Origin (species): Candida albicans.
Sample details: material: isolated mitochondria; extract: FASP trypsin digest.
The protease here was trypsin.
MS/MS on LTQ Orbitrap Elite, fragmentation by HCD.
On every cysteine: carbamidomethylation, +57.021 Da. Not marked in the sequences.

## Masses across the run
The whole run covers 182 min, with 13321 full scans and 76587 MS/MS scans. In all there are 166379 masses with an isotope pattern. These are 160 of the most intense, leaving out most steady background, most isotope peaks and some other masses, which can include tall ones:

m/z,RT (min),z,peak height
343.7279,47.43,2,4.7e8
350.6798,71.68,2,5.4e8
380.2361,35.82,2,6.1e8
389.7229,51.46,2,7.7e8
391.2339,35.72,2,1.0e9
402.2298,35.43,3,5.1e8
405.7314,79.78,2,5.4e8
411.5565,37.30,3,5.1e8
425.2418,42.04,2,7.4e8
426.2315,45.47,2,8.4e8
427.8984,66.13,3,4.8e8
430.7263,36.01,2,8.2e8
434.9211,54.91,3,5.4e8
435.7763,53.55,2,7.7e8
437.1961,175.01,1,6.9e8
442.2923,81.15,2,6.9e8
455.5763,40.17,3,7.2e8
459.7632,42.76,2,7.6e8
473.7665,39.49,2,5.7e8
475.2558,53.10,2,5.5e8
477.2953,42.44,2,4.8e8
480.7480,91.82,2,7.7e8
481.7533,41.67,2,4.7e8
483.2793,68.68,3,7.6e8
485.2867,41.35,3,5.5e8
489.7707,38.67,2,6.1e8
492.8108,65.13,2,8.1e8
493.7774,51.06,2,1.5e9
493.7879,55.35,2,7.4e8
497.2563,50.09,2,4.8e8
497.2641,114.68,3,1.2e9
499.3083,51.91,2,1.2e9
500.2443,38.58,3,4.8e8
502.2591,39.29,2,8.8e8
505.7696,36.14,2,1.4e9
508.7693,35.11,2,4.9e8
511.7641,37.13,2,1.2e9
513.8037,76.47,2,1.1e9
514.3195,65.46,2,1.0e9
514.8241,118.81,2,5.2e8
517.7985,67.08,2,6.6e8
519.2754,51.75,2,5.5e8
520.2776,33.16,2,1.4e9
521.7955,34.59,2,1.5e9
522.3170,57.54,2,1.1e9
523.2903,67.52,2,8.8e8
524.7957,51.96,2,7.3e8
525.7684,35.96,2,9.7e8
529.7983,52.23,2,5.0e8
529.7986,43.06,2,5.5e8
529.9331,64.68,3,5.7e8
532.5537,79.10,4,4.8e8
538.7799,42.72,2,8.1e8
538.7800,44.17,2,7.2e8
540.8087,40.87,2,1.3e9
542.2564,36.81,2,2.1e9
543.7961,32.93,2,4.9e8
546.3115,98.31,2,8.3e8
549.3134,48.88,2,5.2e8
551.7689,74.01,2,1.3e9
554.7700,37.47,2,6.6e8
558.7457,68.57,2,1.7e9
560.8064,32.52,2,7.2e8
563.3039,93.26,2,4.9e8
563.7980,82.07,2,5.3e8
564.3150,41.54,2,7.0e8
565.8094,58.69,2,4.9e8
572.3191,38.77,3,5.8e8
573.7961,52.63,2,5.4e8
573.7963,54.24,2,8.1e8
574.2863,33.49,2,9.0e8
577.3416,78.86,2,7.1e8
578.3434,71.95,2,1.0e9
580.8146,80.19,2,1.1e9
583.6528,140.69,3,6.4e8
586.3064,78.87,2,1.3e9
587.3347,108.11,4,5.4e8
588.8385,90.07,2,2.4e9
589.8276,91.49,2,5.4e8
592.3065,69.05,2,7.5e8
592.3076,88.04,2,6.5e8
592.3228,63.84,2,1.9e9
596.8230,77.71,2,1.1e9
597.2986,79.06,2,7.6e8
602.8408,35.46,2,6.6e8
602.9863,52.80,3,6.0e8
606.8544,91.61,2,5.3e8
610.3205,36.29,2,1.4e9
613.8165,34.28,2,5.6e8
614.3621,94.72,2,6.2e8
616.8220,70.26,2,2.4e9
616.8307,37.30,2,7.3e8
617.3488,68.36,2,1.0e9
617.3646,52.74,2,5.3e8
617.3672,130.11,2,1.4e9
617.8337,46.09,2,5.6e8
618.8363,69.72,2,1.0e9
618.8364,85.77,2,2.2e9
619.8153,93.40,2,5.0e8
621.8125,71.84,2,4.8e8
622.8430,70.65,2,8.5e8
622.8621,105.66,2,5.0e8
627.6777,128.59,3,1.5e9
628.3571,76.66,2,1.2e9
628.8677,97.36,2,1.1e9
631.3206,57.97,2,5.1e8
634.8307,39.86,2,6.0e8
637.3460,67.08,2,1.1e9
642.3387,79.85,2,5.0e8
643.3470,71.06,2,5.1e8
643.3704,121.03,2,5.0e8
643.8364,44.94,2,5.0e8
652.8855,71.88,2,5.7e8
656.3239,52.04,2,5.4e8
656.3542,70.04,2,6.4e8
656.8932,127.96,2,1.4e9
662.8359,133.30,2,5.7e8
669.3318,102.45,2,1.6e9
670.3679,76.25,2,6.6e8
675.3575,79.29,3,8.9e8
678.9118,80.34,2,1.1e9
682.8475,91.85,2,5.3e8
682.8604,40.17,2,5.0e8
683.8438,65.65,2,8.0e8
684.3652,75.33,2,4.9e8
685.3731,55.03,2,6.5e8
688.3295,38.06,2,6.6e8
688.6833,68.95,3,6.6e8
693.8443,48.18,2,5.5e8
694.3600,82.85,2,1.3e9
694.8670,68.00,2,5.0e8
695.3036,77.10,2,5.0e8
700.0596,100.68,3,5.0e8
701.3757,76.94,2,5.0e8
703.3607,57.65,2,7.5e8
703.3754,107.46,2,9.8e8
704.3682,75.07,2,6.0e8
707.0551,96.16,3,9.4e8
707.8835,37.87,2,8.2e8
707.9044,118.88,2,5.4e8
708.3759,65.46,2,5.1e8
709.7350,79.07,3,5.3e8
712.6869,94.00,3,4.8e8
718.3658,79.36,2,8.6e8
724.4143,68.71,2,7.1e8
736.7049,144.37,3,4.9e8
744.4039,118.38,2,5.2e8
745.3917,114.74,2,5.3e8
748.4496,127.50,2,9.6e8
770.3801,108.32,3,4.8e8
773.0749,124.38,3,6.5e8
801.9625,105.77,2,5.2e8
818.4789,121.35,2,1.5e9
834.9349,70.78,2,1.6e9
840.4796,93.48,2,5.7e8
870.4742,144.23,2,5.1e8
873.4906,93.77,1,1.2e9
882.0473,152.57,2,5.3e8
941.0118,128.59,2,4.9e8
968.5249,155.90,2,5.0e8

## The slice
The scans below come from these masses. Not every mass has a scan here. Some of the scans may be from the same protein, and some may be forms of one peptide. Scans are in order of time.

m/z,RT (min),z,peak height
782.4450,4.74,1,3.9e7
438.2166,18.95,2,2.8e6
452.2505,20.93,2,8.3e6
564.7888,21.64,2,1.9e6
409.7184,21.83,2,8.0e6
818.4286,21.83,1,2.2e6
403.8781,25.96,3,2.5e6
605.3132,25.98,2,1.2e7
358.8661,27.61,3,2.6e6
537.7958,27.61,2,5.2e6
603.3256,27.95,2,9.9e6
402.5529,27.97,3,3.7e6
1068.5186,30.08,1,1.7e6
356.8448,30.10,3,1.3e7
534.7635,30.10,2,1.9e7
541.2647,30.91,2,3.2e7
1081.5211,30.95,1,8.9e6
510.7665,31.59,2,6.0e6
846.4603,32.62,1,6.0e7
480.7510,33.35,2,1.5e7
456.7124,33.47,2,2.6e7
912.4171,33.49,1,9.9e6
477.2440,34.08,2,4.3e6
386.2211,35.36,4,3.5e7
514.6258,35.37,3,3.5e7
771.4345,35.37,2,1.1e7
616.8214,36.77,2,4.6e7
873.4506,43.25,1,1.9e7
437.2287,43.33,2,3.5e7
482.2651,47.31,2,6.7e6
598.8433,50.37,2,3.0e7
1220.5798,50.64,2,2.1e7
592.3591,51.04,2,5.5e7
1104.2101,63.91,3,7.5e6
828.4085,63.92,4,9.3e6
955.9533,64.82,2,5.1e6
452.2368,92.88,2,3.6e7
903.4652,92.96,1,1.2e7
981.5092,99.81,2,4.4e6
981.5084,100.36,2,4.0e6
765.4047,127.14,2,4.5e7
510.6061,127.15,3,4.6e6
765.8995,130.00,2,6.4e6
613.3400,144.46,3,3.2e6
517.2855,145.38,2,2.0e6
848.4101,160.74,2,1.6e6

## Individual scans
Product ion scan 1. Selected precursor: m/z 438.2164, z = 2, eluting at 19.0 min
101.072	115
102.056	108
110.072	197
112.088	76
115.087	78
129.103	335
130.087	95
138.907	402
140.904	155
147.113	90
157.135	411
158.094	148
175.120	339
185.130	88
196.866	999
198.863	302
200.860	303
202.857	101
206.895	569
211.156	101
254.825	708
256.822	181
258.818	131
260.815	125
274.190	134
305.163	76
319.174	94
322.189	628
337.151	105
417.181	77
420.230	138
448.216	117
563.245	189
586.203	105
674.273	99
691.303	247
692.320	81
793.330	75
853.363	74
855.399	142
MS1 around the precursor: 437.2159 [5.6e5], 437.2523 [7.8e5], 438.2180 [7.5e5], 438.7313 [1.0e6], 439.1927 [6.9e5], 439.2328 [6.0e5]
Labelled peaks: 101.072 (immonium Q) | 102.056 (immonium E) | 112.088 (immonium R-NH3) | 157.135 (a2) | 158.094 (y1-NH3) | 175.120 (y1) | 185.130 (b2) | 319.174 (y3) | 337.151 (y6-H2O^2) | 448.216 (y4) | 563.245 (y5) | 674.273 (y6-NH3) | 691.303 (y6)
Candidates, best first: {"ALQDESGR": "very high"}
Protein: Mitochondrial import inner membrane translocase subunit TIM44 (TIM44, Q5A7M2)

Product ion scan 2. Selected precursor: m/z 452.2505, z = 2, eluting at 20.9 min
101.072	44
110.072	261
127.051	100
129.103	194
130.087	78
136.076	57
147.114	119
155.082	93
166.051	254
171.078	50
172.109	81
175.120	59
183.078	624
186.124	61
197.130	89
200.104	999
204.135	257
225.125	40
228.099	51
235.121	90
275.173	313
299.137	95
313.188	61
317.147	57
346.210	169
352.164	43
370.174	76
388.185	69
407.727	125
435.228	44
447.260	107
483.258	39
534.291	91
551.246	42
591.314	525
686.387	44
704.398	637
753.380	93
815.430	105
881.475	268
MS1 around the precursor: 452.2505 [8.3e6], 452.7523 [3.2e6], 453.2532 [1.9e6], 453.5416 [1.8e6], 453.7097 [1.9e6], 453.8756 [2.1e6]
Labelled peaks: 101.072 (immonium Q) | 129.103 (y1-H2O) | 130.087 (y1-NH3) | 147.114 (y1) | 172.109 (a2) | 183.078 (b2-NH3) | 186.124 (y2-H2O) | 200.104 (b2) | 204.135 (y2) | 275.173 (y3) | 313.188 (b3) | 317.147 (int. GSTA) | 346.210 (y4) | 407.727 (y9-H2O^2) | 447.260 (y5) | 534.291 (y6) | 591.314 (y7) | 686.387 (y8-H2O) | 704.398 (y8) | 815.430 (y9-NH3)
Candidates, best first: {"AQLGSTAAGK": "very high"}
Protein: Mitochondrial import inner membrane translocase subunit TIM44 (TIM44, Q5A7M2)

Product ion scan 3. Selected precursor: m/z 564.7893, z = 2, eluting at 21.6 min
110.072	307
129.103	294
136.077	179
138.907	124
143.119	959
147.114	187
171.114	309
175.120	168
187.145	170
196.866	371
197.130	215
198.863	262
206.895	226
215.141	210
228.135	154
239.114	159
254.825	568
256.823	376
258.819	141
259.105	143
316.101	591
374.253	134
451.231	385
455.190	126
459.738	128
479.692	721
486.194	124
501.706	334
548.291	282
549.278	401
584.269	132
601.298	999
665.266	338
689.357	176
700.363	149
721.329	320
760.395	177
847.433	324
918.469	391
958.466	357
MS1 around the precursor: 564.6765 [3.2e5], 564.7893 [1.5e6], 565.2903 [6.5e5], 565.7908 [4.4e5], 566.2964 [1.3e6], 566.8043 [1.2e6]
Labelled peaks: 129.103 (y1-H2O) | 143.119 (a2) | 147.114 (y1) | 171.114 (b2) | 228.135 (b3) | 259.105 (int. GSN) | 455.190 (int. PDNQ) | 584.269 (y5-NH3) | 601.298 (y5) | 700.363 (y6) | 958.466 (y9)
Candidates, best first: {"AVGSNVPDNQK": "very high"}
Protein: Hsp12p (HSP12, A0A1D8PNC7)

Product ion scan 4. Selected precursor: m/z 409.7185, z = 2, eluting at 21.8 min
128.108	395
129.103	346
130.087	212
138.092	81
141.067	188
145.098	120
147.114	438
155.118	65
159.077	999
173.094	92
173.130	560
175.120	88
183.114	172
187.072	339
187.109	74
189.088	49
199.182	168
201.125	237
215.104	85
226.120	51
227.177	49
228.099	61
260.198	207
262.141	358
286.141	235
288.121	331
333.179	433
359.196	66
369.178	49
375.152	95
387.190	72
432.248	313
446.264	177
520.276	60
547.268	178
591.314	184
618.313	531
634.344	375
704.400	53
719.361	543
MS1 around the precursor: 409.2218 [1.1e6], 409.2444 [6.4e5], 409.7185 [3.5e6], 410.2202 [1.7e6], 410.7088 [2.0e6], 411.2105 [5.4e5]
Labelled peaks: 129.103 (y1-H2O) | 130.087 (y1-NH3) | 145.098 (int. TA-CO) | 147.114 (y1) | 159.077 (int. AD-CO) | 173.094 (int. TA) | 173.130 (a2) | 183.114 (b2-H2O) | 187.072 (int. AD) | 187.109 (int. DV-CO) | 201.125 (b2) | 215.104 (int. DV) | 262.141 (y2) | 286.141 (int. ADV) | 288.121 (int. TAD) | 333.179 (y3) | 359.196 (a4) | 369.178 (b4-H2O) | 387.190 (b4) | 432.248 (y4) | 618.313 (y6) | 719.361 (y7)
Candidates, best first: {"VTADVADK": "very high"}
Protein: Mitochondrial import inner membrane translocase subunit TIM44 (TIM44, Q5A7M2)

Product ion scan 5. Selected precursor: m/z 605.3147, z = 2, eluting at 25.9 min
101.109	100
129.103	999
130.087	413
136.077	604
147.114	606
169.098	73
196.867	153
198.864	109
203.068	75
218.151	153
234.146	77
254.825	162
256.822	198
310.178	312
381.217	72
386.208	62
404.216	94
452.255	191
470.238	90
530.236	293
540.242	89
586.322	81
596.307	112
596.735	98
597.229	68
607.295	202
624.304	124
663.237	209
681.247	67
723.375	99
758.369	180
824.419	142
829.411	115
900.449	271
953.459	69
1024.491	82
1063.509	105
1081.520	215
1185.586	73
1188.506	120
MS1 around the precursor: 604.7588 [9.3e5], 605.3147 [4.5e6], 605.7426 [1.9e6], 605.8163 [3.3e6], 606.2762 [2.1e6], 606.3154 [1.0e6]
Labelled peaks: 101.109 (a1) | 129.103 (y1-H2O) | 130.087 (y1-NH3) | 136.077 (immonium Y) | 147.114 (y1) | 169.098 (b2-NH3) | 310.178 (y2) | 381.217 (y3) | 386.208 (b4) | 452.255 (y4) | 586.322 (b6) | 596.307 (parent-H2O^2) | 624.304 (y6) | 723.375 (y7) | 758.369 (b8) | 824.419 (y8) | 829.411 (b9) | 900.449 (b10) | 953.459 (y9) | 1024.491 (y10) | 1063.509 (b11) | 1081.520 (y11)
Candidates, best first: {"KGAETVGDAAYK": "very high"}
Protein: Mitochondrial import inner membrane translocase subunit TIM44 (TIM44, Q5A7M2)

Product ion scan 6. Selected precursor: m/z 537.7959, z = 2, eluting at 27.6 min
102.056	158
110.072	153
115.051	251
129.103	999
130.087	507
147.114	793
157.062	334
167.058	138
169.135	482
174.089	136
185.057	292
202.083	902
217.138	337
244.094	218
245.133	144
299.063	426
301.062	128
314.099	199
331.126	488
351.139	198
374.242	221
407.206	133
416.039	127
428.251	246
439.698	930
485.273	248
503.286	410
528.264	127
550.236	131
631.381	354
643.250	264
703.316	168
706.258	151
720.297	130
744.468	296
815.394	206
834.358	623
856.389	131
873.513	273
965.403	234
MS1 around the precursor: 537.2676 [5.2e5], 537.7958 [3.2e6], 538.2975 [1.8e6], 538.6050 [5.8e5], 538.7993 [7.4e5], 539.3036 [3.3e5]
Labelled peaks: 102.056 (immonium E) | 129.103 (y1-H2O) | 130.087 (y1-NH3) | 147.114 (y1) | 174.089 (a2) | 185.057 (b2-NH3) | 202.083 (b2) | 244.094 (int. NE) | 314.099 (b3-NH3) | 331.126 (b3) | 374.242 (y3) | 428.251 (y7-H2O^2) | 485.273 (y4-H2O) | 503.286 (y4) | 631.381 (y5) | 744.468 (y6) | 815.394 (b7) | 873.513 (y7)
Candidates, best first: {"SNELKENIK": "very high"}
Protein: Mitochondrial import inner membrane translocase subunit TIM44 (TIM44, Q5A7M2)

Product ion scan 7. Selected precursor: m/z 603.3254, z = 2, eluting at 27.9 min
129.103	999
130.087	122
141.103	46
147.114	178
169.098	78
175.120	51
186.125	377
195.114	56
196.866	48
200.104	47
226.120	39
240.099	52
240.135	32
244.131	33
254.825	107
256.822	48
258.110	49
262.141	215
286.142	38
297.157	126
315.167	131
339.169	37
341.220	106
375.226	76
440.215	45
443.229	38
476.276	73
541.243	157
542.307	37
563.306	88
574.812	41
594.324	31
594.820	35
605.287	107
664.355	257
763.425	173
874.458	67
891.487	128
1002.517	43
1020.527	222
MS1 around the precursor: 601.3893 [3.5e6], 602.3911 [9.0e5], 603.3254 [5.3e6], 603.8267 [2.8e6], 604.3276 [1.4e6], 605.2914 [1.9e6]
Labelled peaks: 129.103 (y1-H2O) | 130.087 (y1-NH3) | 147.114 (y1) | 169.098 (b2-NH3) | 186.125 (b2) | 240.099 (int. EQ-H2O) | 244.131 (y2-H2O) | 258.110 (int. EQ) | 262.141 (y2) | 297.157 (b3-H2O) | 315.167 (b3) | 375.226 (y3) | 443.229 (b4) | 476.276 (y4) | 563.306 (y5) | 574.812 (y10^2) | 594.324 (parent-H2O^2) | 594.820 (parent-H2O^2 M+1) | 664.355 (y6) | 763.425 (y7) | 874.458 (y8-NH3) | 891.487 (y8) | 1002.517 (y9-H2O) | 1020.527 (y9)
Candidates, best first: {"GKEQVTSTLDK": "very high"}
Protein: Hsp12p (HSP12, A0A1D8PNC7)

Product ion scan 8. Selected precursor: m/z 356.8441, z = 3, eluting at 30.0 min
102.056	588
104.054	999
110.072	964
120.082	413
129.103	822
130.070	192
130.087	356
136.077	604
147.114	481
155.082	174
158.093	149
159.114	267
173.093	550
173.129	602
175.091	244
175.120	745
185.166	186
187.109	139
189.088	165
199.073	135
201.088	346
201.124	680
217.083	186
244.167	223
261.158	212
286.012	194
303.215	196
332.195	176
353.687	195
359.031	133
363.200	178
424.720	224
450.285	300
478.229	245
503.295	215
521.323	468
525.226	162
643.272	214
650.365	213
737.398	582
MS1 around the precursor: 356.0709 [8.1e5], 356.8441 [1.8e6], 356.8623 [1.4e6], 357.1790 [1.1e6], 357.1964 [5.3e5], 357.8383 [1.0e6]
Labelled peaks: 102.056 (immonium E) | 104.054 (immonium M) | 120.082 (immonium F) | 158.093 (y1-NH3) | 175.091 (a2) | 175.120 (y1) | 303.215 (y2) | 424.720 (y7-H2O^2) | 450.285 (y3) | 521.323 (y4) | 650.365 (y5) | 737.398 (y6)
Candidates, best first: {"MAESEAFKR": "very high"}
Protein: Mitochondrial import inner membrane translocase subunit TIM44 (TIM44, Q5A7M2)

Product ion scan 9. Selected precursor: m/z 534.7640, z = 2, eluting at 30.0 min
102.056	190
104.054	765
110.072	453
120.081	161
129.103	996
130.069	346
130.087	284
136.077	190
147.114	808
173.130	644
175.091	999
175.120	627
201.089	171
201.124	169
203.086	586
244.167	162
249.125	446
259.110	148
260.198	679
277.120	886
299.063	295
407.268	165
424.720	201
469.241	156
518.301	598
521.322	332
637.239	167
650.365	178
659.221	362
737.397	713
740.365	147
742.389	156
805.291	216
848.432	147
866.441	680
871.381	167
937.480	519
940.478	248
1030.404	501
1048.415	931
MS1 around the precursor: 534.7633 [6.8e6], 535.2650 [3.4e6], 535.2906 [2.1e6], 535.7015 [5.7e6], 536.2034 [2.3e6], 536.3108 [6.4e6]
Same neutral mass as scan 8, at another charge and at about the same time. Recurring here: that scan's y1, y4, y5 and y6.
Labelled peaks: 102.056 (immonium E) | 104.054 (immonium M) | 120.081 (immonium F) | 175.091 (a2) | 175.120 (y1) | 203.086 (b2) | 424.720 (y7-H2O^2) | 469.241 (y8^2) | 521.322 (y4) | 650.365 (y5) | 737.397 (y6) | 848.432 (y7-H2O) | 866.441 (y7) | 937.480 (y8)
Candidates, best first: {"MAESEAFKR": "very high"}
Protein: Mitochondrial import inner membrane translocase subunit TIM44 (TIM44, Q5A7M2)

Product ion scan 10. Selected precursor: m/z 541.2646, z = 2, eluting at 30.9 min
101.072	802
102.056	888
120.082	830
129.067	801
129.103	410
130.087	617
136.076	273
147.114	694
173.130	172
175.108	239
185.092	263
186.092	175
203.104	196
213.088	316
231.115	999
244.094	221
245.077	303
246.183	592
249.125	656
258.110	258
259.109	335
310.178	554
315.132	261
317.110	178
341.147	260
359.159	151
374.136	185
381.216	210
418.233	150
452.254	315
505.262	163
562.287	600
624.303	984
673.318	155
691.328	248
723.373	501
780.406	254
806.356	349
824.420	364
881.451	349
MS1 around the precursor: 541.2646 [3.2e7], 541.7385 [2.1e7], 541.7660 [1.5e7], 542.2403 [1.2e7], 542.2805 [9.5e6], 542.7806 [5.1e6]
Against scan 5, the neutral mass is about 128.10 Da lighter. Shared peaks include scan 5's y1, y2, y3, y4, y6, y7 and y8. Shifted by that mass: that scan's b4 to 258.110 (b3 here).
Labelled peaks: 101.072 (a2) | 102.056 (immonium E) | 129.067 (b2) | 129.103 (y1-H2O) | 130.087 (y1-NH3) | 136.076 (immonium Y) | 147.114 (y1) | 244.094 (int. GDA) | 258.110 (b3) | 310.178 (y2) | 315.132 (int. GDAA) | 341.147 (b4-H2O) | 359.159 (b4) | 381.216 (y3) | 452.254 (y4) | 624.303 (y6) | 723.373 (y7) | 824.420 (y8)
Candidates, best first: {"GAETVGDAAYK": "very high"}
Protein: Mitochondrial import inner membrane translocase subunit TIM44 (TIM44, Q5A7M2)

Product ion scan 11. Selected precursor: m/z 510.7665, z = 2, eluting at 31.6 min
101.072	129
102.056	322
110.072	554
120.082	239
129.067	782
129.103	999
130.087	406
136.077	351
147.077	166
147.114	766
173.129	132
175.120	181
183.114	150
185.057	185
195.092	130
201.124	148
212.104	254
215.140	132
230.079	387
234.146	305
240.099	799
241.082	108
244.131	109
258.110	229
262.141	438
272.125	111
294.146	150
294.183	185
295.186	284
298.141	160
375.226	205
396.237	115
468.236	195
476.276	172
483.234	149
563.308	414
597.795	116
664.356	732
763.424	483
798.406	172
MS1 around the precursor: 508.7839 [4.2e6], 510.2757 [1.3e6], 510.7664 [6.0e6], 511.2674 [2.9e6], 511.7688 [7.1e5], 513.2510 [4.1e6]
Against scan 7, this peptide measures about 185.12 Da lighter. The peaks in common include scan 7's y1, y2, y3, y4, y5, y6 and y7. Shifted by that mass: that scan's b4 to 258.110 (b2 here).
Labelled peaks: 101.072 (immonium Q) | 102.056 (a1) | 129.103 (y1-H2O) | 130.087 (y1-NH3) | 147.114 (y1) | 173.129 (int. VT-CO) | 183.114 (int. VT-H2O) | 201.124 (int. VT) | 215.140 (int. TL) | 240.099 (b2-H2O) | 241.082 (b2-NH3) | 244.131 (y2-H2O) | 258.110 (b2) | 262.141 (y2) | 375.226 (y3) | 476.276 (y4) | 563.308 (y5) | 664.356 (y6) | 763.424 (y7)
Candidates, best first: {"EQVTSTLDK": "very high"}
Protein: Hsp12p (HSP12, A0A1D8PNC7)

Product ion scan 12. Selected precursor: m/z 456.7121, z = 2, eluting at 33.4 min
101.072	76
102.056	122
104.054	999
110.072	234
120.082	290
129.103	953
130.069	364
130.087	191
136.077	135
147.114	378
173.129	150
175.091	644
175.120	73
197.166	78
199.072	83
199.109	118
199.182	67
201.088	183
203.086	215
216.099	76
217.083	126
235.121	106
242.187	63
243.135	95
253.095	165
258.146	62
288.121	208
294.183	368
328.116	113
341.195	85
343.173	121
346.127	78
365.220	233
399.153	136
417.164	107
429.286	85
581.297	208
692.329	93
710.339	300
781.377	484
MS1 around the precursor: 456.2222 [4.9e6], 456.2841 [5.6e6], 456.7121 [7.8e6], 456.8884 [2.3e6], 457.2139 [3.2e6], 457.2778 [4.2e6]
Against scan 8, the neutral mass is about 156.10 Da lighter. Moved by the same mass: that scan's y2 to 147.114 (y1 here), y3 to 294.183 (y2 here), y4 to 365.220 (y3 here), y6 to 581.297 (y5 here).
Labelled peaks: 102.056 (immonium E) | 104.054 (immonium M) | 120.082 (immonium F) | 129.103 (y1-H2O) | 130.087 (y1-NH3) | 147.114 (y1) | 175.091 (a2) | 199.072 (int. ES-H2O) | 201.088 (int. AE) | 203.086 (b2) | 217.083 (int. ES) | 288.121 (int. AES) | 294.183 (y2) | 328.116 (int. ESE-H2O) | 346.127 (int. ESE) | 365.220 (y3) | 417.164 (int. AESE) | 581.297 (y5) | 692.329 (y6-H2O) | 710.339 (y6) | 781.377 (y7)
Candidates, best first: {"MAESEAFK": "very high"}
Protein: Mitochondrial import inner membrane translocase subunit TIM44 (TIM44, Q5A7M2)

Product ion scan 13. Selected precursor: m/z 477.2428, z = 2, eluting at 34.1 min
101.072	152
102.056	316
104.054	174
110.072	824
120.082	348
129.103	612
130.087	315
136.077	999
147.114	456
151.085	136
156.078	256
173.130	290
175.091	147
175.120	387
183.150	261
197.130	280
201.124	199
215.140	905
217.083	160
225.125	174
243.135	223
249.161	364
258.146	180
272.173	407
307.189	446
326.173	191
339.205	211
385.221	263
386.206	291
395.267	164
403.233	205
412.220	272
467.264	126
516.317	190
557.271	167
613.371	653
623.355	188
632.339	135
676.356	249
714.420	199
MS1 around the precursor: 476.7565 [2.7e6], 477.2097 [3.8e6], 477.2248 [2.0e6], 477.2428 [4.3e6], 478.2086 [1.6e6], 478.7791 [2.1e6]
Labelled peaks: 102.056 (immonium E) | 136.077 (immonium Y) | 175.120 (y1) | 623.355 (y5)
Candidates, best first: {"GSGEYALTR": "very low"}
Protein: AB hydrolase-1 domain-containing protein (CAALFM_C704090CA, A0A1D8PRJ0), if the peptide is right

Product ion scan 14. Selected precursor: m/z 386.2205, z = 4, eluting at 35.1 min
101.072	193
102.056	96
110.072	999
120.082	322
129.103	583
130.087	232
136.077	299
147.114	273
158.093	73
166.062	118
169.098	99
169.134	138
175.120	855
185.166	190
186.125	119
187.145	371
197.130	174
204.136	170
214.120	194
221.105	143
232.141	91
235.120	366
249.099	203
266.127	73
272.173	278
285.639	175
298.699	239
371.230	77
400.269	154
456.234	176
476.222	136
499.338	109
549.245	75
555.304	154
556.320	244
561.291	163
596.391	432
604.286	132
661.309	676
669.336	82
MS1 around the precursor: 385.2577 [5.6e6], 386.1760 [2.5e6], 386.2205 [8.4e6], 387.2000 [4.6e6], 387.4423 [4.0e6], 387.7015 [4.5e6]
Labelled peaks: 101.072 (immonium Q) | 110.072 (immonium H) | 158.093 (y1-NH3) | 175.120 (y1) | 272.173 (y2) | 298.699 (y5^2) | 400.269 (y3) | 499.338 (y4) | 596.391 (y5)
Candidates, best first: {"LPHQINQDPVKPR": "high"}
Protein: Uncharacterized protein (CAALFM_C404300CA, Q59P99)

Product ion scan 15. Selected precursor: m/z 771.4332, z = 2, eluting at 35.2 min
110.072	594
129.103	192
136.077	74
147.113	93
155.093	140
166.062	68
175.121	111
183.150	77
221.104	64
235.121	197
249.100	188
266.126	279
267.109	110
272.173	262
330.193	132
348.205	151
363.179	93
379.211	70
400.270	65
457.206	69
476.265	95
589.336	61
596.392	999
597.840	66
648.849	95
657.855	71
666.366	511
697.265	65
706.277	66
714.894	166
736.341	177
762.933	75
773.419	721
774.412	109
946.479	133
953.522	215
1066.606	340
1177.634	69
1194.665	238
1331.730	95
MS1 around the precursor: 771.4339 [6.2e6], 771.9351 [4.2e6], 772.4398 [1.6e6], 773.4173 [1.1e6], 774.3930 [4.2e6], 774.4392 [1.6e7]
Same neutral mass as scan 14, in a different charge state and at about the same time. The peaks in common include that scan's y1, y2, y3 and y5.
Labelled peaks: 110.072 (immonium H) | 175.121 (y1) | 183.150 (a2) | 235.121 (int. PH) | 266.126 (int. HQ) | 272.173 (y2) | 330.193 (b3-H2O) | 348.205 (b3) | 363.179 (int. PHQ) | 379.211 (int. HQI) | 400.270 (y3) | 476.265 (b4) | 596.392 (y5) | 597.840 (y10^2) | 657.855 (y11-NH3^2) | 666.366 (y11^2) | 714.894 (y12^2) | 946.479 (b8) | 953.522 (y8) | 1066.606 (y9) | 1177.634 (y10-NH3) | 1194.665 (y10) | 1331.730 (y11)
Candidates, best first: {"LPHQINQDPVKPR": "very high"}
Protein: Uncharacterized protein (CAALFM_C404300CA, Q59P99)

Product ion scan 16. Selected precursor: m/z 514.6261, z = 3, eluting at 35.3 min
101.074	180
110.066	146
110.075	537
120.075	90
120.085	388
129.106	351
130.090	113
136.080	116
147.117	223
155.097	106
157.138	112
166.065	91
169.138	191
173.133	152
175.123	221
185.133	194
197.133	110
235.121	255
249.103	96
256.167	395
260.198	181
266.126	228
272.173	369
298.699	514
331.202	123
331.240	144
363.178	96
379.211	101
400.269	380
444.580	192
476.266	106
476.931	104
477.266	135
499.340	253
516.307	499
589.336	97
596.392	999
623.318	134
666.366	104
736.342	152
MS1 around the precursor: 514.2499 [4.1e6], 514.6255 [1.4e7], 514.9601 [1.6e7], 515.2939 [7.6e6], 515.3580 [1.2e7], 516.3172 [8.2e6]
Same neutral mass as scan 14, in a different charge state and at about the same time. Shared peaks include that scan's y2, y3, y4, y5 and y5^2.
Labelled peaks: 272.173 (y2) | 298.699 (y5^2) | 363.178 (int. PHQ) | 379.211 (int. HQI) | 400.269 (y3) | 444.580 (y11^3) | 476.266 (b4) | 476.931 (y12^3) | 477.266 (y8^2) | 499.340 (y4) | 596.392 (y5) | 666.366 (y11^2)
Candidates, best first: {"LPHQINQDPVKPR": "very high"}
Protein: Uncharacterized protein (CAALFM_C404300CA, Q59P99)

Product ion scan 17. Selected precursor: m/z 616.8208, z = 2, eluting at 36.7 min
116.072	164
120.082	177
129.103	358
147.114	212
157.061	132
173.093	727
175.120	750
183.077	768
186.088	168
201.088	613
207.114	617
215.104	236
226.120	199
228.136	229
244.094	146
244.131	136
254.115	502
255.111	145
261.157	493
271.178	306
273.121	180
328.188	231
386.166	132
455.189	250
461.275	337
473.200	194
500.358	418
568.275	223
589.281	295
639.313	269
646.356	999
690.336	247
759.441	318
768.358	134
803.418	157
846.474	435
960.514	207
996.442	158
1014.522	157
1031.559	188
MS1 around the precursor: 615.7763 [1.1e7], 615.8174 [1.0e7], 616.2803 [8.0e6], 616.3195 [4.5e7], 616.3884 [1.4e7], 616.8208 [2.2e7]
Labelled peaks: 129.103 (y1-H2O) | 147.114 (y1) | 228.136 (b2) | 589.281 (y5) | 690.336 (y6) | 803.418 (y7)
Candidates, best first: {"INEAITPESEK selected as M+2": "high"}
Protein: Hsp12p (HSP12, A0A1D8PNC7)

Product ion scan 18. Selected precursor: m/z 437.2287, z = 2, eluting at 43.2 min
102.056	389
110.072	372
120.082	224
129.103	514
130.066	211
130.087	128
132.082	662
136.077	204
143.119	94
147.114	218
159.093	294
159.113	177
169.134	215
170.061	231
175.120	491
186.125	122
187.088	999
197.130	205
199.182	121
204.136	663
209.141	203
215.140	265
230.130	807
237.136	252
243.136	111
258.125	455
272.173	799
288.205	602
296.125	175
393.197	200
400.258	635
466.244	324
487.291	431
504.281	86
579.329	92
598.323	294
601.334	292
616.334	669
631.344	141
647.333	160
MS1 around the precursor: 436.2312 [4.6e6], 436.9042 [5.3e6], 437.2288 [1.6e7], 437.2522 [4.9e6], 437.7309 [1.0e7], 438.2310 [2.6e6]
Labelled peaks: 102.056 (immonium E) | 129.103 (y1-H2O) | 130.087 (y1-NH3) | 147.114 (y1) | 159.093 (immonium W) | 186.125 (y2-H2O) | 204.136 (y2) | 230.130 (a2) | 258.125 (b2) | 393.197 (y7-NH3^2) | 400.258 (y4) | 487.291 (y5) | 598.323 (y6-H2O) | 616.334 (y6)
Candidates, best first: {"AWESPVGK": "very high"}
Protein: Mitochondrial import inner membrane translocase subunit TIM44 (TIM44, Q5A7M2)

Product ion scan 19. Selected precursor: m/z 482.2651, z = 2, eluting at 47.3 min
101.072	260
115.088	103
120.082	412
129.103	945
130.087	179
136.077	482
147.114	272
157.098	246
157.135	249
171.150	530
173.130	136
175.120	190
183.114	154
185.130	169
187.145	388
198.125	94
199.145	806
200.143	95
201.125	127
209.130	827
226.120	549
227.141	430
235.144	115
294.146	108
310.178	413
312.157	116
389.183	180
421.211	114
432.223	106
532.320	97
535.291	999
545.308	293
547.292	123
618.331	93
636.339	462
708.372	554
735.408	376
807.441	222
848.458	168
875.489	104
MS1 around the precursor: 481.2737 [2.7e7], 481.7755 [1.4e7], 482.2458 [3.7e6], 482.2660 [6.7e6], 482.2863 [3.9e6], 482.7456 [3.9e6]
Labelled peaks: 101.072 (immonium Q) | 129.103 (a2) | 136.077 (immonium Y) | 157.098 (b2) | 175.120 (y1) | 432.223 (y3) | 532.320 (b5) | 545.308 (y4) | 708.372 (y5) | 807.441 (y6)
Candidates, best first: {"GVVYLQER": "high"}
Protein: Mitochondrial import inner membrane translocase subunit TIM44 (TIM44, Q5A7M2)

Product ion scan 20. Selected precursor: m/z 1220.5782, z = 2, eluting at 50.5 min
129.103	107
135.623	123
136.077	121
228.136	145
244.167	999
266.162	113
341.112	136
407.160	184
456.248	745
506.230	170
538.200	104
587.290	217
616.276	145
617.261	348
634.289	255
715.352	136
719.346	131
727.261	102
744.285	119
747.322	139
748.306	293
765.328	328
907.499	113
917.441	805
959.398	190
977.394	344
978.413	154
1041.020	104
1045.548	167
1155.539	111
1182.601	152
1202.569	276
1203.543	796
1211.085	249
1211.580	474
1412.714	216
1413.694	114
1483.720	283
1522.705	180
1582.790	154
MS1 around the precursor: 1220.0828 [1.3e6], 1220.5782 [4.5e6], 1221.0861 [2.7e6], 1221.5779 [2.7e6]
Labelled peaks: 129.103 (y1-H2O) | 341.112 (b3-H2O) | 719.346 (y7) | 727.261 (b8-NH3) | 744.285 (b8) | 917.441 (y9) | 1041.020 (y21^2) | 1045.548 (y10) | 1155.539 (y23^2) | 1182.601 (y11) | 1211.085 (parent-H2O^2) | 1211.580 (parent-NH3^2) | 1483.720 (y14) | 1522.705 (b15) | 1582.790 (y15)
Candidates, best first: {"ENDEAGGALVATEHKPTGPTMGEK selected as M+1": "high"}
Protein: Mitochondrial import inner membrane translocase subunit TIM44 (TIM44, Q5A7M2)

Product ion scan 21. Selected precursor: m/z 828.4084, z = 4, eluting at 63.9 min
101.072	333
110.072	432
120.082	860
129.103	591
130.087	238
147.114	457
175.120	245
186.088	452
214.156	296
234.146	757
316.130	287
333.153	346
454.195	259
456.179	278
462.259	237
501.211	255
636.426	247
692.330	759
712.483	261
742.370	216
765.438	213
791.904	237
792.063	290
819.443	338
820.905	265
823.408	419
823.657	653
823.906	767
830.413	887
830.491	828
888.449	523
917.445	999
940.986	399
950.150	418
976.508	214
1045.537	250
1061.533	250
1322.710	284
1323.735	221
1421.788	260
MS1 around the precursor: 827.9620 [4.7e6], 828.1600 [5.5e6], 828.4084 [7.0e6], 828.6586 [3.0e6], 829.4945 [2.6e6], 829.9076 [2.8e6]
Labelled peaks: 101.072 (a1) | 110.072 (immonium H) | 120.082 (immonium F) | 129.103 (y1-H2O) | 130.087 (y1-NH3) | 147.114 (y1) | 186.088 (b2) | 316.130 (b3-NH3) | 333.153 (b3) | 501.211 (b5-NH3) | 742.370 (y14^2) | 791.904 (y15^2) | 823.408 (parent-H2O^4) | 823.657 (parent-NH3^4) | 823.906 (parent-NH3^4 M+1) | 830.413 (b24^3) | 917.445 (y9) | 940.986 (y19^2) | 950.150 (y28^3) | 976.508 (y20^2) | 1045.537 (y10)
Candidates, best first: {"QGFQGPVRENDEAGGALVATEHKPTGPTMGEK selected as M+2": "moderate", "QGFQGPVREN(+0.98)DEAGGALVATEHKPTGPTMGEK selected as M+1": "very low"}
Deamidation and a 13C precursor both add about 1 Da.
Protein: Mitochondrial import inner membrane translocase subunit TIM44 (TIM44, Q5A7M2)

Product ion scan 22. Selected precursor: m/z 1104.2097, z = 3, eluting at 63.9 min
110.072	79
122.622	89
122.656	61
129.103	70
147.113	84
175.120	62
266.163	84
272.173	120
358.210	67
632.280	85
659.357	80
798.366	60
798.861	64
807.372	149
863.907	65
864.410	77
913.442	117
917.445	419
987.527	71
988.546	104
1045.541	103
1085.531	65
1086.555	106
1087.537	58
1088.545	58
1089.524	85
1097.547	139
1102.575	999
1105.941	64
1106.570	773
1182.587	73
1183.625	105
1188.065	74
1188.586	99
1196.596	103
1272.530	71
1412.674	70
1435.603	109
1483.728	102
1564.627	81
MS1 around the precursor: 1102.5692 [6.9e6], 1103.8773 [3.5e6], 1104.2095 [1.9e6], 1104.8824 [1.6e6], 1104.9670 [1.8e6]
Labelled peaks: 110.072 (immonium H) | 129.103 (y1-H2O) | 147.113 (y1) | 798.366 (b16-H2O^2) | 798.861 (b16-NH3^2) | 807.372 (b16^2) | 863.907 (b17^2) | 864.410 (b17^2 M+1) | 913.442 (b18^2) | 917.445 (y9) | 1045.541 (y10) | 1089.524 (y22-H2O^2) | 1097.547 (parent-H2O^3) | 1182.587 (y11) | 1188.065 (b23-NH3^2) | 1196.596 (b23^2) | 1412.674 (y13) | 1483.728 (y14)
Candidates, best first: {"QGFQGPVRENDEAGGALVATEHKPTGPTMGEK selected as M+2": "high"}
Protein: Mitochondrial import inner membrane translocase subunit TIM44 (TIM44, Q5A7M2)

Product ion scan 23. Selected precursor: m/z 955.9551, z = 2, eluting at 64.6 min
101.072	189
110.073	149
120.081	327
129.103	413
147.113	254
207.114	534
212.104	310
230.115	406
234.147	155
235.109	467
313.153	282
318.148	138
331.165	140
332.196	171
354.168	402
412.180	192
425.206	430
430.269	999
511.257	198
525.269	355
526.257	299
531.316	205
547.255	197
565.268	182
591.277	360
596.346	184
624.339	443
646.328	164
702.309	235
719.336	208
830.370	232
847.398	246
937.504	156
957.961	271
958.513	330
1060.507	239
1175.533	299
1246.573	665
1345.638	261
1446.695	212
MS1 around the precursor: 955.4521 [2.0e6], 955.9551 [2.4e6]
Labelled peaks: 101.072 (immonium Q) | 120.081 (immonium F) | 129.103 (y1-H2O) | 147.113 (y1) | 207.114 (a2) | 212.104 (int. TQ-H2O) | 230.115 (int. TQ) | 235.109 (b2) | 313.153 (int. TQT-H2O) | 318.148 (b3-H2O) | 331.165 (int. TQT) | 332.196 (y3) | 547.255 (b5-H2O) | 565.268 (b5) | 591.277 (y6) | 646.328 (b6-H2O) | 702.309 (y7-NH3) | 719.336 (y7) | 830.370 (y8-NH3) | 847.398 (y8) | 1060.507 (y10) | 1175.533 (y11) | 1246.573 (y12) | 1345.638 (y13) | 1446.695 (y14)
Candidates, best first: {"SFTQTVADNVQQGSDNAK selected as M+1": "very high"}
Protein: Hsp12p (HSP12, A0A1D8PNC7)

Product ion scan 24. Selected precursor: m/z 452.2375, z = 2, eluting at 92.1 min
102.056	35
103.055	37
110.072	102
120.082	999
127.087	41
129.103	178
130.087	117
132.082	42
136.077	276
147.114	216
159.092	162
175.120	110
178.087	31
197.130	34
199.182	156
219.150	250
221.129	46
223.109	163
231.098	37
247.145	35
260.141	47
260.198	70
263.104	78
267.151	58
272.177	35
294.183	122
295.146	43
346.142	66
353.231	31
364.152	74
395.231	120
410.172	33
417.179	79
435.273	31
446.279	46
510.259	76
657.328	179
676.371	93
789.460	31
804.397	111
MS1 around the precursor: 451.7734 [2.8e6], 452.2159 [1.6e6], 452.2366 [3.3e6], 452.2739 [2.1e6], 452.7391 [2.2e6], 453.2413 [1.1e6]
Labelled peaks: 120.082 (immonium F) | 129.103 (y1-H2O) | 130.087 (y1-NH3) | 147.114 (y1) | 219.150 (a2) | 247.145 (b2) | 263.104 (int. FD) | 267.151 (int. FF-CO) | 294.183 (y2) | 295.146 (int. FF) | 346.142 (int. FDT-H2O) | 364.152 (int. FDT) | 395.231 (y3) | 410.172 (int. FFD) | 510.259 (y4) | 657.328 (y5) | 804.397 (y6)
Candidates, best first: {"VFFDTFK": "very high"}
Protein: Mitochondrial import inner membrane translocase subunit TIM44 (TIM44, Q5A7M2)

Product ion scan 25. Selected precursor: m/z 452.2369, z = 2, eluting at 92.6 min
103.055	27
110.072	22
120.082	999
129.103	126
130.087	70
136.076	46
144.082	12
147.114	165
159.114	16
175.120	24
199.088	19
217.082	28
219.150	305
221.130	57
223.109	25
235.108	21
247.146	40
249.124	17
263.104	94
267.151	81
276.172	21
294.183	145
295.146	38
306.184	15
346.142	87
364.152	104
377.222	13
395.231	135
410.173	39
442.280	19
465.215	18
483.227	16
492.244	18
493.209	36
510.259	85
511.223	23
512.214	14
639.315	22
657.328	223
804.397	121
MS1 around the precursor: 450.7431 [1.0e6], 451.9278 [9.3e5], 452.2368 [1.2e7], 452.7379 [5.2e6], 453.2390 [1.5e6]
The same precursor as scan 24. The peaks in common include scan 24's b2, y1, y2, y3, y4, y5 and y6.
Labelled peaks: 120.082 (immonium F) | 129.103 (y1-H2O) | 130.087 (y1-NH3) | 147.114 (y1) | 217.082 (int. DT) | 219.150 (a2) | 221.130 (int. TF-CO) | 235.108 (int. FD-CO) | 247.146 (b2) | 249.124 (int. TF) | 263.104 (int. FD) | 267.151 (int. FF-CO) | 276.172 (y2-H2O) | 294.183 (y2) | 295.146 (int. FF) | 346.142 (int. FDT-H2O) | 364.152 (int. FDT) | 377.222 (y3-H2O) | 395.231 (y3) | 410.173 (int. FFD) | 492.244 (y4-H2O) | 510.259 (y4) | 511.223 (int. FFDT) | 639.315 (y5-H2O) | 657.328 (y5) | 804.397 (y6)
Candidates, best first: {"VFFDTFK": "very high"}
Protein: Mitochondrial import inner membrane translocase subunit TIM44 (TIM44, Q5A7M2)

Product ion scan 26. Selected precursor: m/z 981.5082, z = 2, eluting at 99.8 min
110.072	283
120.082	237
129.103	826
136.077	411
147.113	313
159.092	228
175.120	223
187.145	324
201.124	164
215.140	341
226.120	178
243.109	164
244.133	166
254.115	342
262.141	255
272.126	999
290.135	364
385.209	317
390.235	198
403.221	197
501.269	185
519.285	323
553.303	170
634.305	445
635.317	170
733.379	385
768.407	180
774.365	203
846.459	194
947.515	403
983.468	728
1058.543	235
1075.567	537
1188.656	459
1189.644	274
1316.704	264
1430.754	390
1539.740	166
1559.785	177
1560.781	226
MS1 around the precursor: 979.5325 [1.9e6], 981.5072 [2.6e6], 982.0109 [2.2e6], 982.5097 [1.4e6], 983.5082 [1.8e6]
Labelled peaks: 129.103 (y1-H2O) | 147.113 (y1) | 187.145 (int. TL-CO) | 215.140 (int. TL) | 243.109 (int. NQ) | 244.133 (y2-H2O) | 262.141 (y2) | 272.126 (b3-H2O) | 290.135 (b3) | 385.209 (b4-H2O) | 390.235 (y3) | 403.221 (b4) | 501.269 (y4-H2O) | 519.285 (y4) | 634.305 (y5) | 733.379 (y6) | 774.365 (b7) | 846.459 (y7) | 947.515 (y8) | 1058.543 (y9-NH3) | 1075.567 (y9) | 1188.656 (y10) | 1316.704 (y11) | 1430.754 (y12) | 1559.785 (y13) | 1560.781 (y13 M+1)
Candidates, best first: {"STTLENQIQTIVDEKDK": "very high"}
Protein: Uncharacterized protein (CAALFM_C404300CA, Q59P99)

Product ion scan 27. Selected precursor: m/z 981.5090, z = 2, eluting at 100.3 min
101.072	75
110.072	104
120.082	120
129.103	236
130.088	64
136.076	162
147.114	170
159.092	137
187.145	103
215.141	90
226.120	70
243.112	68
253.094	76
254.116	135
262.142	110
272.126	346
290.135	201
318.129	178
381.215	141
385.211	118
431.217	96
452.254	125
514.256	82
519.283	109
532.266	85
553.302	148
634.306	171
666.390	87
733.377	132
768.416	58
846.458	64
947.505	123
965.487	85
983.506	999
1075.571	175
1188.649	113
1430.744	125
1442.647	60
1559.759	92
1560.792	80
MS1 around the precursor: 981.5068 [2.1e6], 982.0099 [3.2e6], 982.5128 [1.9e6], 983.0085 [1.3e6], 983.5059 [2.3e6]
The same precursor as scan 26. The peaks in common include that scan's y4, y5, y6, y7, y8, y9, y10 and y12.
Labelled peaks: 101.072 (immonium Q) | 129.103 (y1-H2O) | 130.088 (y1-NH3) | 147.114 (y1) | 262.142 (y2) | 272.126 (b3-H2O) | 290.135 (b3) | 385.211 (b4-H2O) | 514.256 (b5-H2O) | 519.283 (y4) | 532.266 (b5) | 634.306 (y5) | 733.377 (y6) | 846.458 (y7) | 947.505 (y8) | 1075.571 (y9) | 1188.649 (y10) | 1430.744 (y12)
Candidates, best first: {"STTLENQIQTIVDEKDK": "very high"}
Protein: Uncharacterized protein (CAALFM_C404300CA, Q59P99)

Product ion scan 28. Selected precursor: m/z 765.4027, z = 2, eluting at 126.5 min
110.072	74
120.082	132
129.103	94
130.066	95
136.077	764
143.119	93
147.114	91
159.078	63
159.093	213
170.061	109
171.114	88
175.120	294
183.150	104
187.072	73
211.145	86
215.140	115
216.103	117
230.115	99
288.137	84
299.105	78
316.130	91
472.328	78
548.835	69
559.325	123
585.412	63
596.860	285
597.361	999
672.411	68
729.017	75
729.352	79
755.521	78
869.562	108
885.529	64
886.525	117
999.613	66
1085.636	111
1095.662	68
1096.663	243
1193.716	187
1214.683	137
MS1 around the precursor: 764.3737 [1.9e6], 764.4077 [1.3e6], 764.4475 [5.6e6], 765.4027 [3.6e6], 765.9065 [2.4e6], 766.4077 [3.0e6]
Labelled peaks: 159.093 (immonium W) | 175.120 (y1) | 288.137 (a2) | 316.130 (b2) | 472.328 (y4) | 585.412 (y5) | 755.521 (y7) | 869.562 (y8) | 1085.636 (y10) | 1214.683 (y11)
Candidates, best first: {"WEESENGLIALIR": "very high"}
Protein: Mitochondrial import inner membrane translocase subunit TIM44 (TIM44, Q5A7M2)

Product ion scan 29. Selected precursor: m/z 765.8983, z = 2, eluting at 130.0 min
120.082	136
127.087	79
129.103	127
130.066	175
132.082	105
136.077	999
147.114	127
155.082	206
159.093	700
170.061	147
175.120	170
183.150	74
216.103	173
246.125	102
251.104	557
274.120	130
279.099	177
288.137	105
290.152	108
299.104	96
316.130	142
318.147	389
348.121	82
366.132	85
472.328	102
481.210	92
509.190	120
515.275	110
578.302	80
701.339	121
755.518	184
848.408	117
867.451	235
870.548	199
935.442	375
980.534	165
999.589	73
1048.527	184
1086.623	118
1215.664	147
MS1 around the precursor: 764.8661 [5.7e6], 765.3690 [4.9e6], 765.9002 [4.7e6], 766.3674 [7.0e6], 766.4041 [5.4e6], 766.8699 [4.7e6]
Against scan 28, this peptide measures about 0.99 Da heavier. The peaks in common include scan 28's b2, y1, y4 and y7. Moved by the same mass: that scan's y8 to 870.548, y10 to 1086.623, y11 to 1215.664.
Labelled peaks: 159.093 (immonium W) | 175.120 (y1) | 288.137 (a2) | 316.130 (b2) | 472.328 (y4) | 755.518 (y7) | 870.548 (y8) | 999.589 (y9) | 1086.623 (y10) | 1215.664 (y11)
Candidates, best first: {"WEESEN(+0.98)GLIALIR": "very high"}
Protein: Mitochondrial import inner membrane translocase subunit TIM44 (TIM44, Q5A7M2)

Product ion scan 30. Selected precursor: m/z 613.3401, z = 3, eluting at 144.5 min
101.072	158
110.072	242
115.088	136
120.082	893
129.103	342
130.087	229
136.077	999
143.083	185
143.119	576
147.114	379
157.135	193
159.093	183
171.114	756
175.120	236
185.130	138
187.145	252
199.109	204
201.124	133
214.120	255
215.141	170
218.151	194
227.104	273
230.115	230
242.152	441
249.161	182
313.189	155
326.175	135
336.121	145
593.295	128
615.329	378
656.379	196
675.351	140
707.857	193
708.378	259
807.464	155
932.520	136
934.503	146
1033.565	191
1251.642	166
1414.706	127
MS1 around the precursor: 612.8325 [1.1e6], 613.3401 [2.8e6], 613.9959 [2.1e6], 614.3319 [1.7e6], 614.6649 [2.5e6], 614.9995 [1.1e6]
Labelled peaks: 129.103 (y1-H2O) | 130.087 (y1-NH3) | 136.077 (immonium Y) | 147.114 (y1) | 187.145 (a2) | 215.141 (b2) | 326.175 (int. VPE) | 593.295 (b5) | 807.464 (y7) | 1033.565 (y9)
Candidates, best first: {"TLTNYIVPEVVDAYIK": "high"}
Protein: Mitochondrial import inner membrane translocase subunit TIM44 (TIM44, Q5A7M2)
Likely also present: VAAAIYGDFYLHSTIAK [z=3] - 171.114 (b2) | 218.151 (y2) | 242.152 (b3) | 313.189 (b4) | 656.379 (y6) | 932.520 (y8) | 1251.642 (y11) | 1414.706 (y12)

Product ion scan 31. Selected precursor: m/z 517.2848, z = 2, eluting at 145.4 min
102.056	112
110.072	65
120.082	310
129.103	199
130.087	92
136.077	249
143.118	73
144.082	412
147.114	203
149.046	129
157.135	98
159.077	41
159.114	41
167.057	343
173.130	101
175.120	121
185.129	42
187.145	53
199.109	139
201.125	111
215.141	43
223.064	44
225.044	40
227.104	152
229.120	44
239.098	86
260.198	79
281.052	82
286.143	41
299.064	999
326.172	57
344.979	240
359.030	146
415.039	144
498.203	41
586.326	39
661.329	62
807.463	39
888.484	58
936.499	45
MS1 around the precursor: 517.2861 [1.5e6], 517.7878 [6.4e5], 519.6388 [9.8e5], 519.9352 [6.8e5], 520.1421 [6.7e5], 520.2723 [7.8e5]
Labelled peaks: 102.056 (immonium E) | 129.103 (y1-H2O) | 130.087 (y1-NH3) | 136.077 (immonium Y) | 147.114 (y1) | 199.109 (a2) | 227.104 (b2) | 260.198 (y2) | 326.172 (b3) | 807.463 (y7) | 936.499 (y8)
Candidates, best first: {"PEVVDAYIK": "very high"}
Protein: Mitochondrial import inner membrane translocase subunit TIM44 (TIM44, Q5A7M2)

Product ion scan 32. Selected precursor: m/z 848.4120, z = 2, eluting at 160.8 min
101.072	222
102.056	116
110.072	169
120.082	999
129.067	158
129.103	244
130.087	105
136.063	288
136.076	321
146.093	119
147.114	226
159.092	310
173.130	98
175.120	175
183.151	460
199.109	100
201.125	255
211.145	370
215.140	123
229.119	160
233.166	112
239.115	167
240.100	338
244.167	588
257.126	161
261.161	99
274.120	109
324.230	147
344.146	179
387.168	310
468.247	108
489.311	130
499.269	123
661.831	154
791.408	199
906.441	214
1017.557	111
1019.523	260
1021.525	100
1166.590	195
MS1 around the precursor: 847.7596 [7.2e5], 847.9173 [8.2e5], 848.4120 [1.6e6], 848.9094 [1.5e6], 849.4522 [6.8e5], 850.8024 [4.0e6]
Labelled peaks: 102.056 (immonium E) | 120.082 (immonium F) | 159.092 (immonium W) | 175.120 (y1) | 201.125 (a2) | 229.119 (b2) | 344.146 (b3) | 791.408 (y6) | 906.441 (y7) | 1019.523 (y8) | 1166.590 (y9)
Candidates, best first: {"VEDWFIDSLETWR": "very high"}
Protein: AB hydrolase-1 domain-containing protein (CAALFM_C704090CA, A0A1D8PRJ0)

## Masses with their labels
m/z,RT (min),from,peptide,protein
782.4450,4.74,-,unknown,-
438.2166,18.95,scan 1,ALQDESGR,TIM44
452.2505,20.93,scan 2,AQLGSTAAGK,TIM44
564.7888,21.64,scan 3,AVGSNVPDNQK,HSP12
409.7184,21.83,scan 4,VTADVADK,TIM44
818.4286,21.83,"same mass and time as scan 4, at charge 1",VTADVADK,TIM44
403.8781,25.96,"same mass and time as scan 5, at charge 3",KGAETVGDAAYK,TIM44
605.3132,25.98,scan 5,KGAETVGDAAYK,TIM44
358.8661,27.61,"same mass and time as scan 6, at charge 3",SNELKENIK,TIM44
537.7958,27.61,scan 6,SNELKENIK,TIM44
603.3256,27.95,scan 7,GKEQVTSTLDK,HSP12
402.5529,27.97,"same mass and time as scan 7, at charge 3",GKEQVTSTLDK,HSP12
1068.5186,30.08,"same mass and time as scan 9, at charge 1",MAESEAFKR,TIM44
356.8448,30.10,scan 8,MAESEAFKR,TIM44
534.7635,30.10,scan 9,MAESEAFKR,TIM44
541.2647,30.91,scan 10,GAETVGDAAYK,TIM44
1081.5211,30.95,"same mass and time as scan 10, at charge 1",GAETVGDAAYK,TIM44
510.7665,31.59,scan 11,EQVTSTLDK,HSP12
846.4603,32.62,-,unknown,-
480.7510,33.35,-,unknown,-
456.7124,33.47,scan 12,MAESEAFK,TIM44
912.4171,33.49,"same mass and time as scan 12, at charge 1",MAESEAFK,TIM44
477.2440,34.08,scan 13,GSGEYALTR (only a guess),"AB hydrolase-1 domain-containing protein (A0A1D8PRJ0), if the peptide is right"
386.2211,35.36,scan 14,LPHQINQDPVKPR,Uncharacterized protein (Q59P99)
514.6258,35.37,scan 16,LPHQINQDPVKPR,Uncharacterized protein (Q59P99)
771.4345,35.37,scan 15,LPHQINQDPVKPR,Uncharacterized protein (Q59P99)
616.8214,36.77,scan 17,INEAITPESEK selected as M+2,HSP12
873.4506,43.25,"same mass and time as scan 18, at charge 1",AWESPVGK,TIM44
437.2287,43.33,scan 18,AWESPVGK,TIM44
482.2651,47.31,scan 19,GVVYLQER,TIM44
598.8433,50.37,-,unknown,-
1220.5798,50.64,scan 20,ENDEAGGALVATEHKPTGPTMGEK selected as M+1,TIM44
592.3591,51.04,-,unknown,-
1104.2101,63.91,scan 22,QGFQGPVRENDEAGGALVATEHKPTGPTMGEK selected as M+2,TIM44
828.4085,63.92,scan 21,QGFQGPVRENDEAGGALVATEHKPTGPTMGEK selected as M+2 (uncertain),TIM44
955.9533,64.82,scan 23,SFTQTVADNVQQGSDNAK selected as M+1,HSP12
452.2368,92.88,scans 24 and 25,VFFDTFK,TIM44
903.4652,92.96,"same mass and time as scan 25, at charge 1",VFFDTFK,TIM44
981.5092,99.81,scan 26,STTLENQIQTIVDEKDK,Uncharacterized protein (Q59P99)
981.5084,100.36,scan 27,STTLENQIQTIVDEKDK,Uncharacterized protein (Q59P99)
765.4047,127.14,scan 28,WEESENGLIALIR,TIM44
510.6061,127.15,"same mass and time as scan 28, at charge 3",WEESENGLIALIR,TIM44
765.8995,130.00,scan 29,WEESEN(+0.98)GLIALIR,TIM44
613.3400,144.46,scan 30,TLTNYIVPEVVDAYIK,TIM44
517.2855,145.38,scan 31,PEVVDAYIK,TIM44
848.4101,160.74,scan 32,VEDWFIDSLETWR,AB hydrolase-1 domain-containing protein (A0A1D8PRJ0)

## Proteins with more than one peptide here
- Scans 1, 2, 4, 5, 6, 8, 9, 10, 12, 18, 19, 20, 21, 22, 24, 25, 28, 29, 30 and 31: 16 peptides of Mitochondrial import inner membrane translocase subunit TIM44 (TIM44, Q5A7M2). These scans cover residues 43-49, 55-80, 88-97, 101-120, 128-135, 184-215, 228-248 and 285-300 of its 424 residues.
- Scans 3, 7, 11, 17 and 23: 5 peptides of Hsp12p (HSP12, A0A1D8PNC7). These scans cover residues 13-23 and 29-68 of its 127 residues.
- Scans 14, 15, 16, 26 and 27: 2 peptides of Uncharacterized protein (CAALFM_C404300CA, Q59P99). These scans cover residues 21-33 and 75-91 of its 111 residues.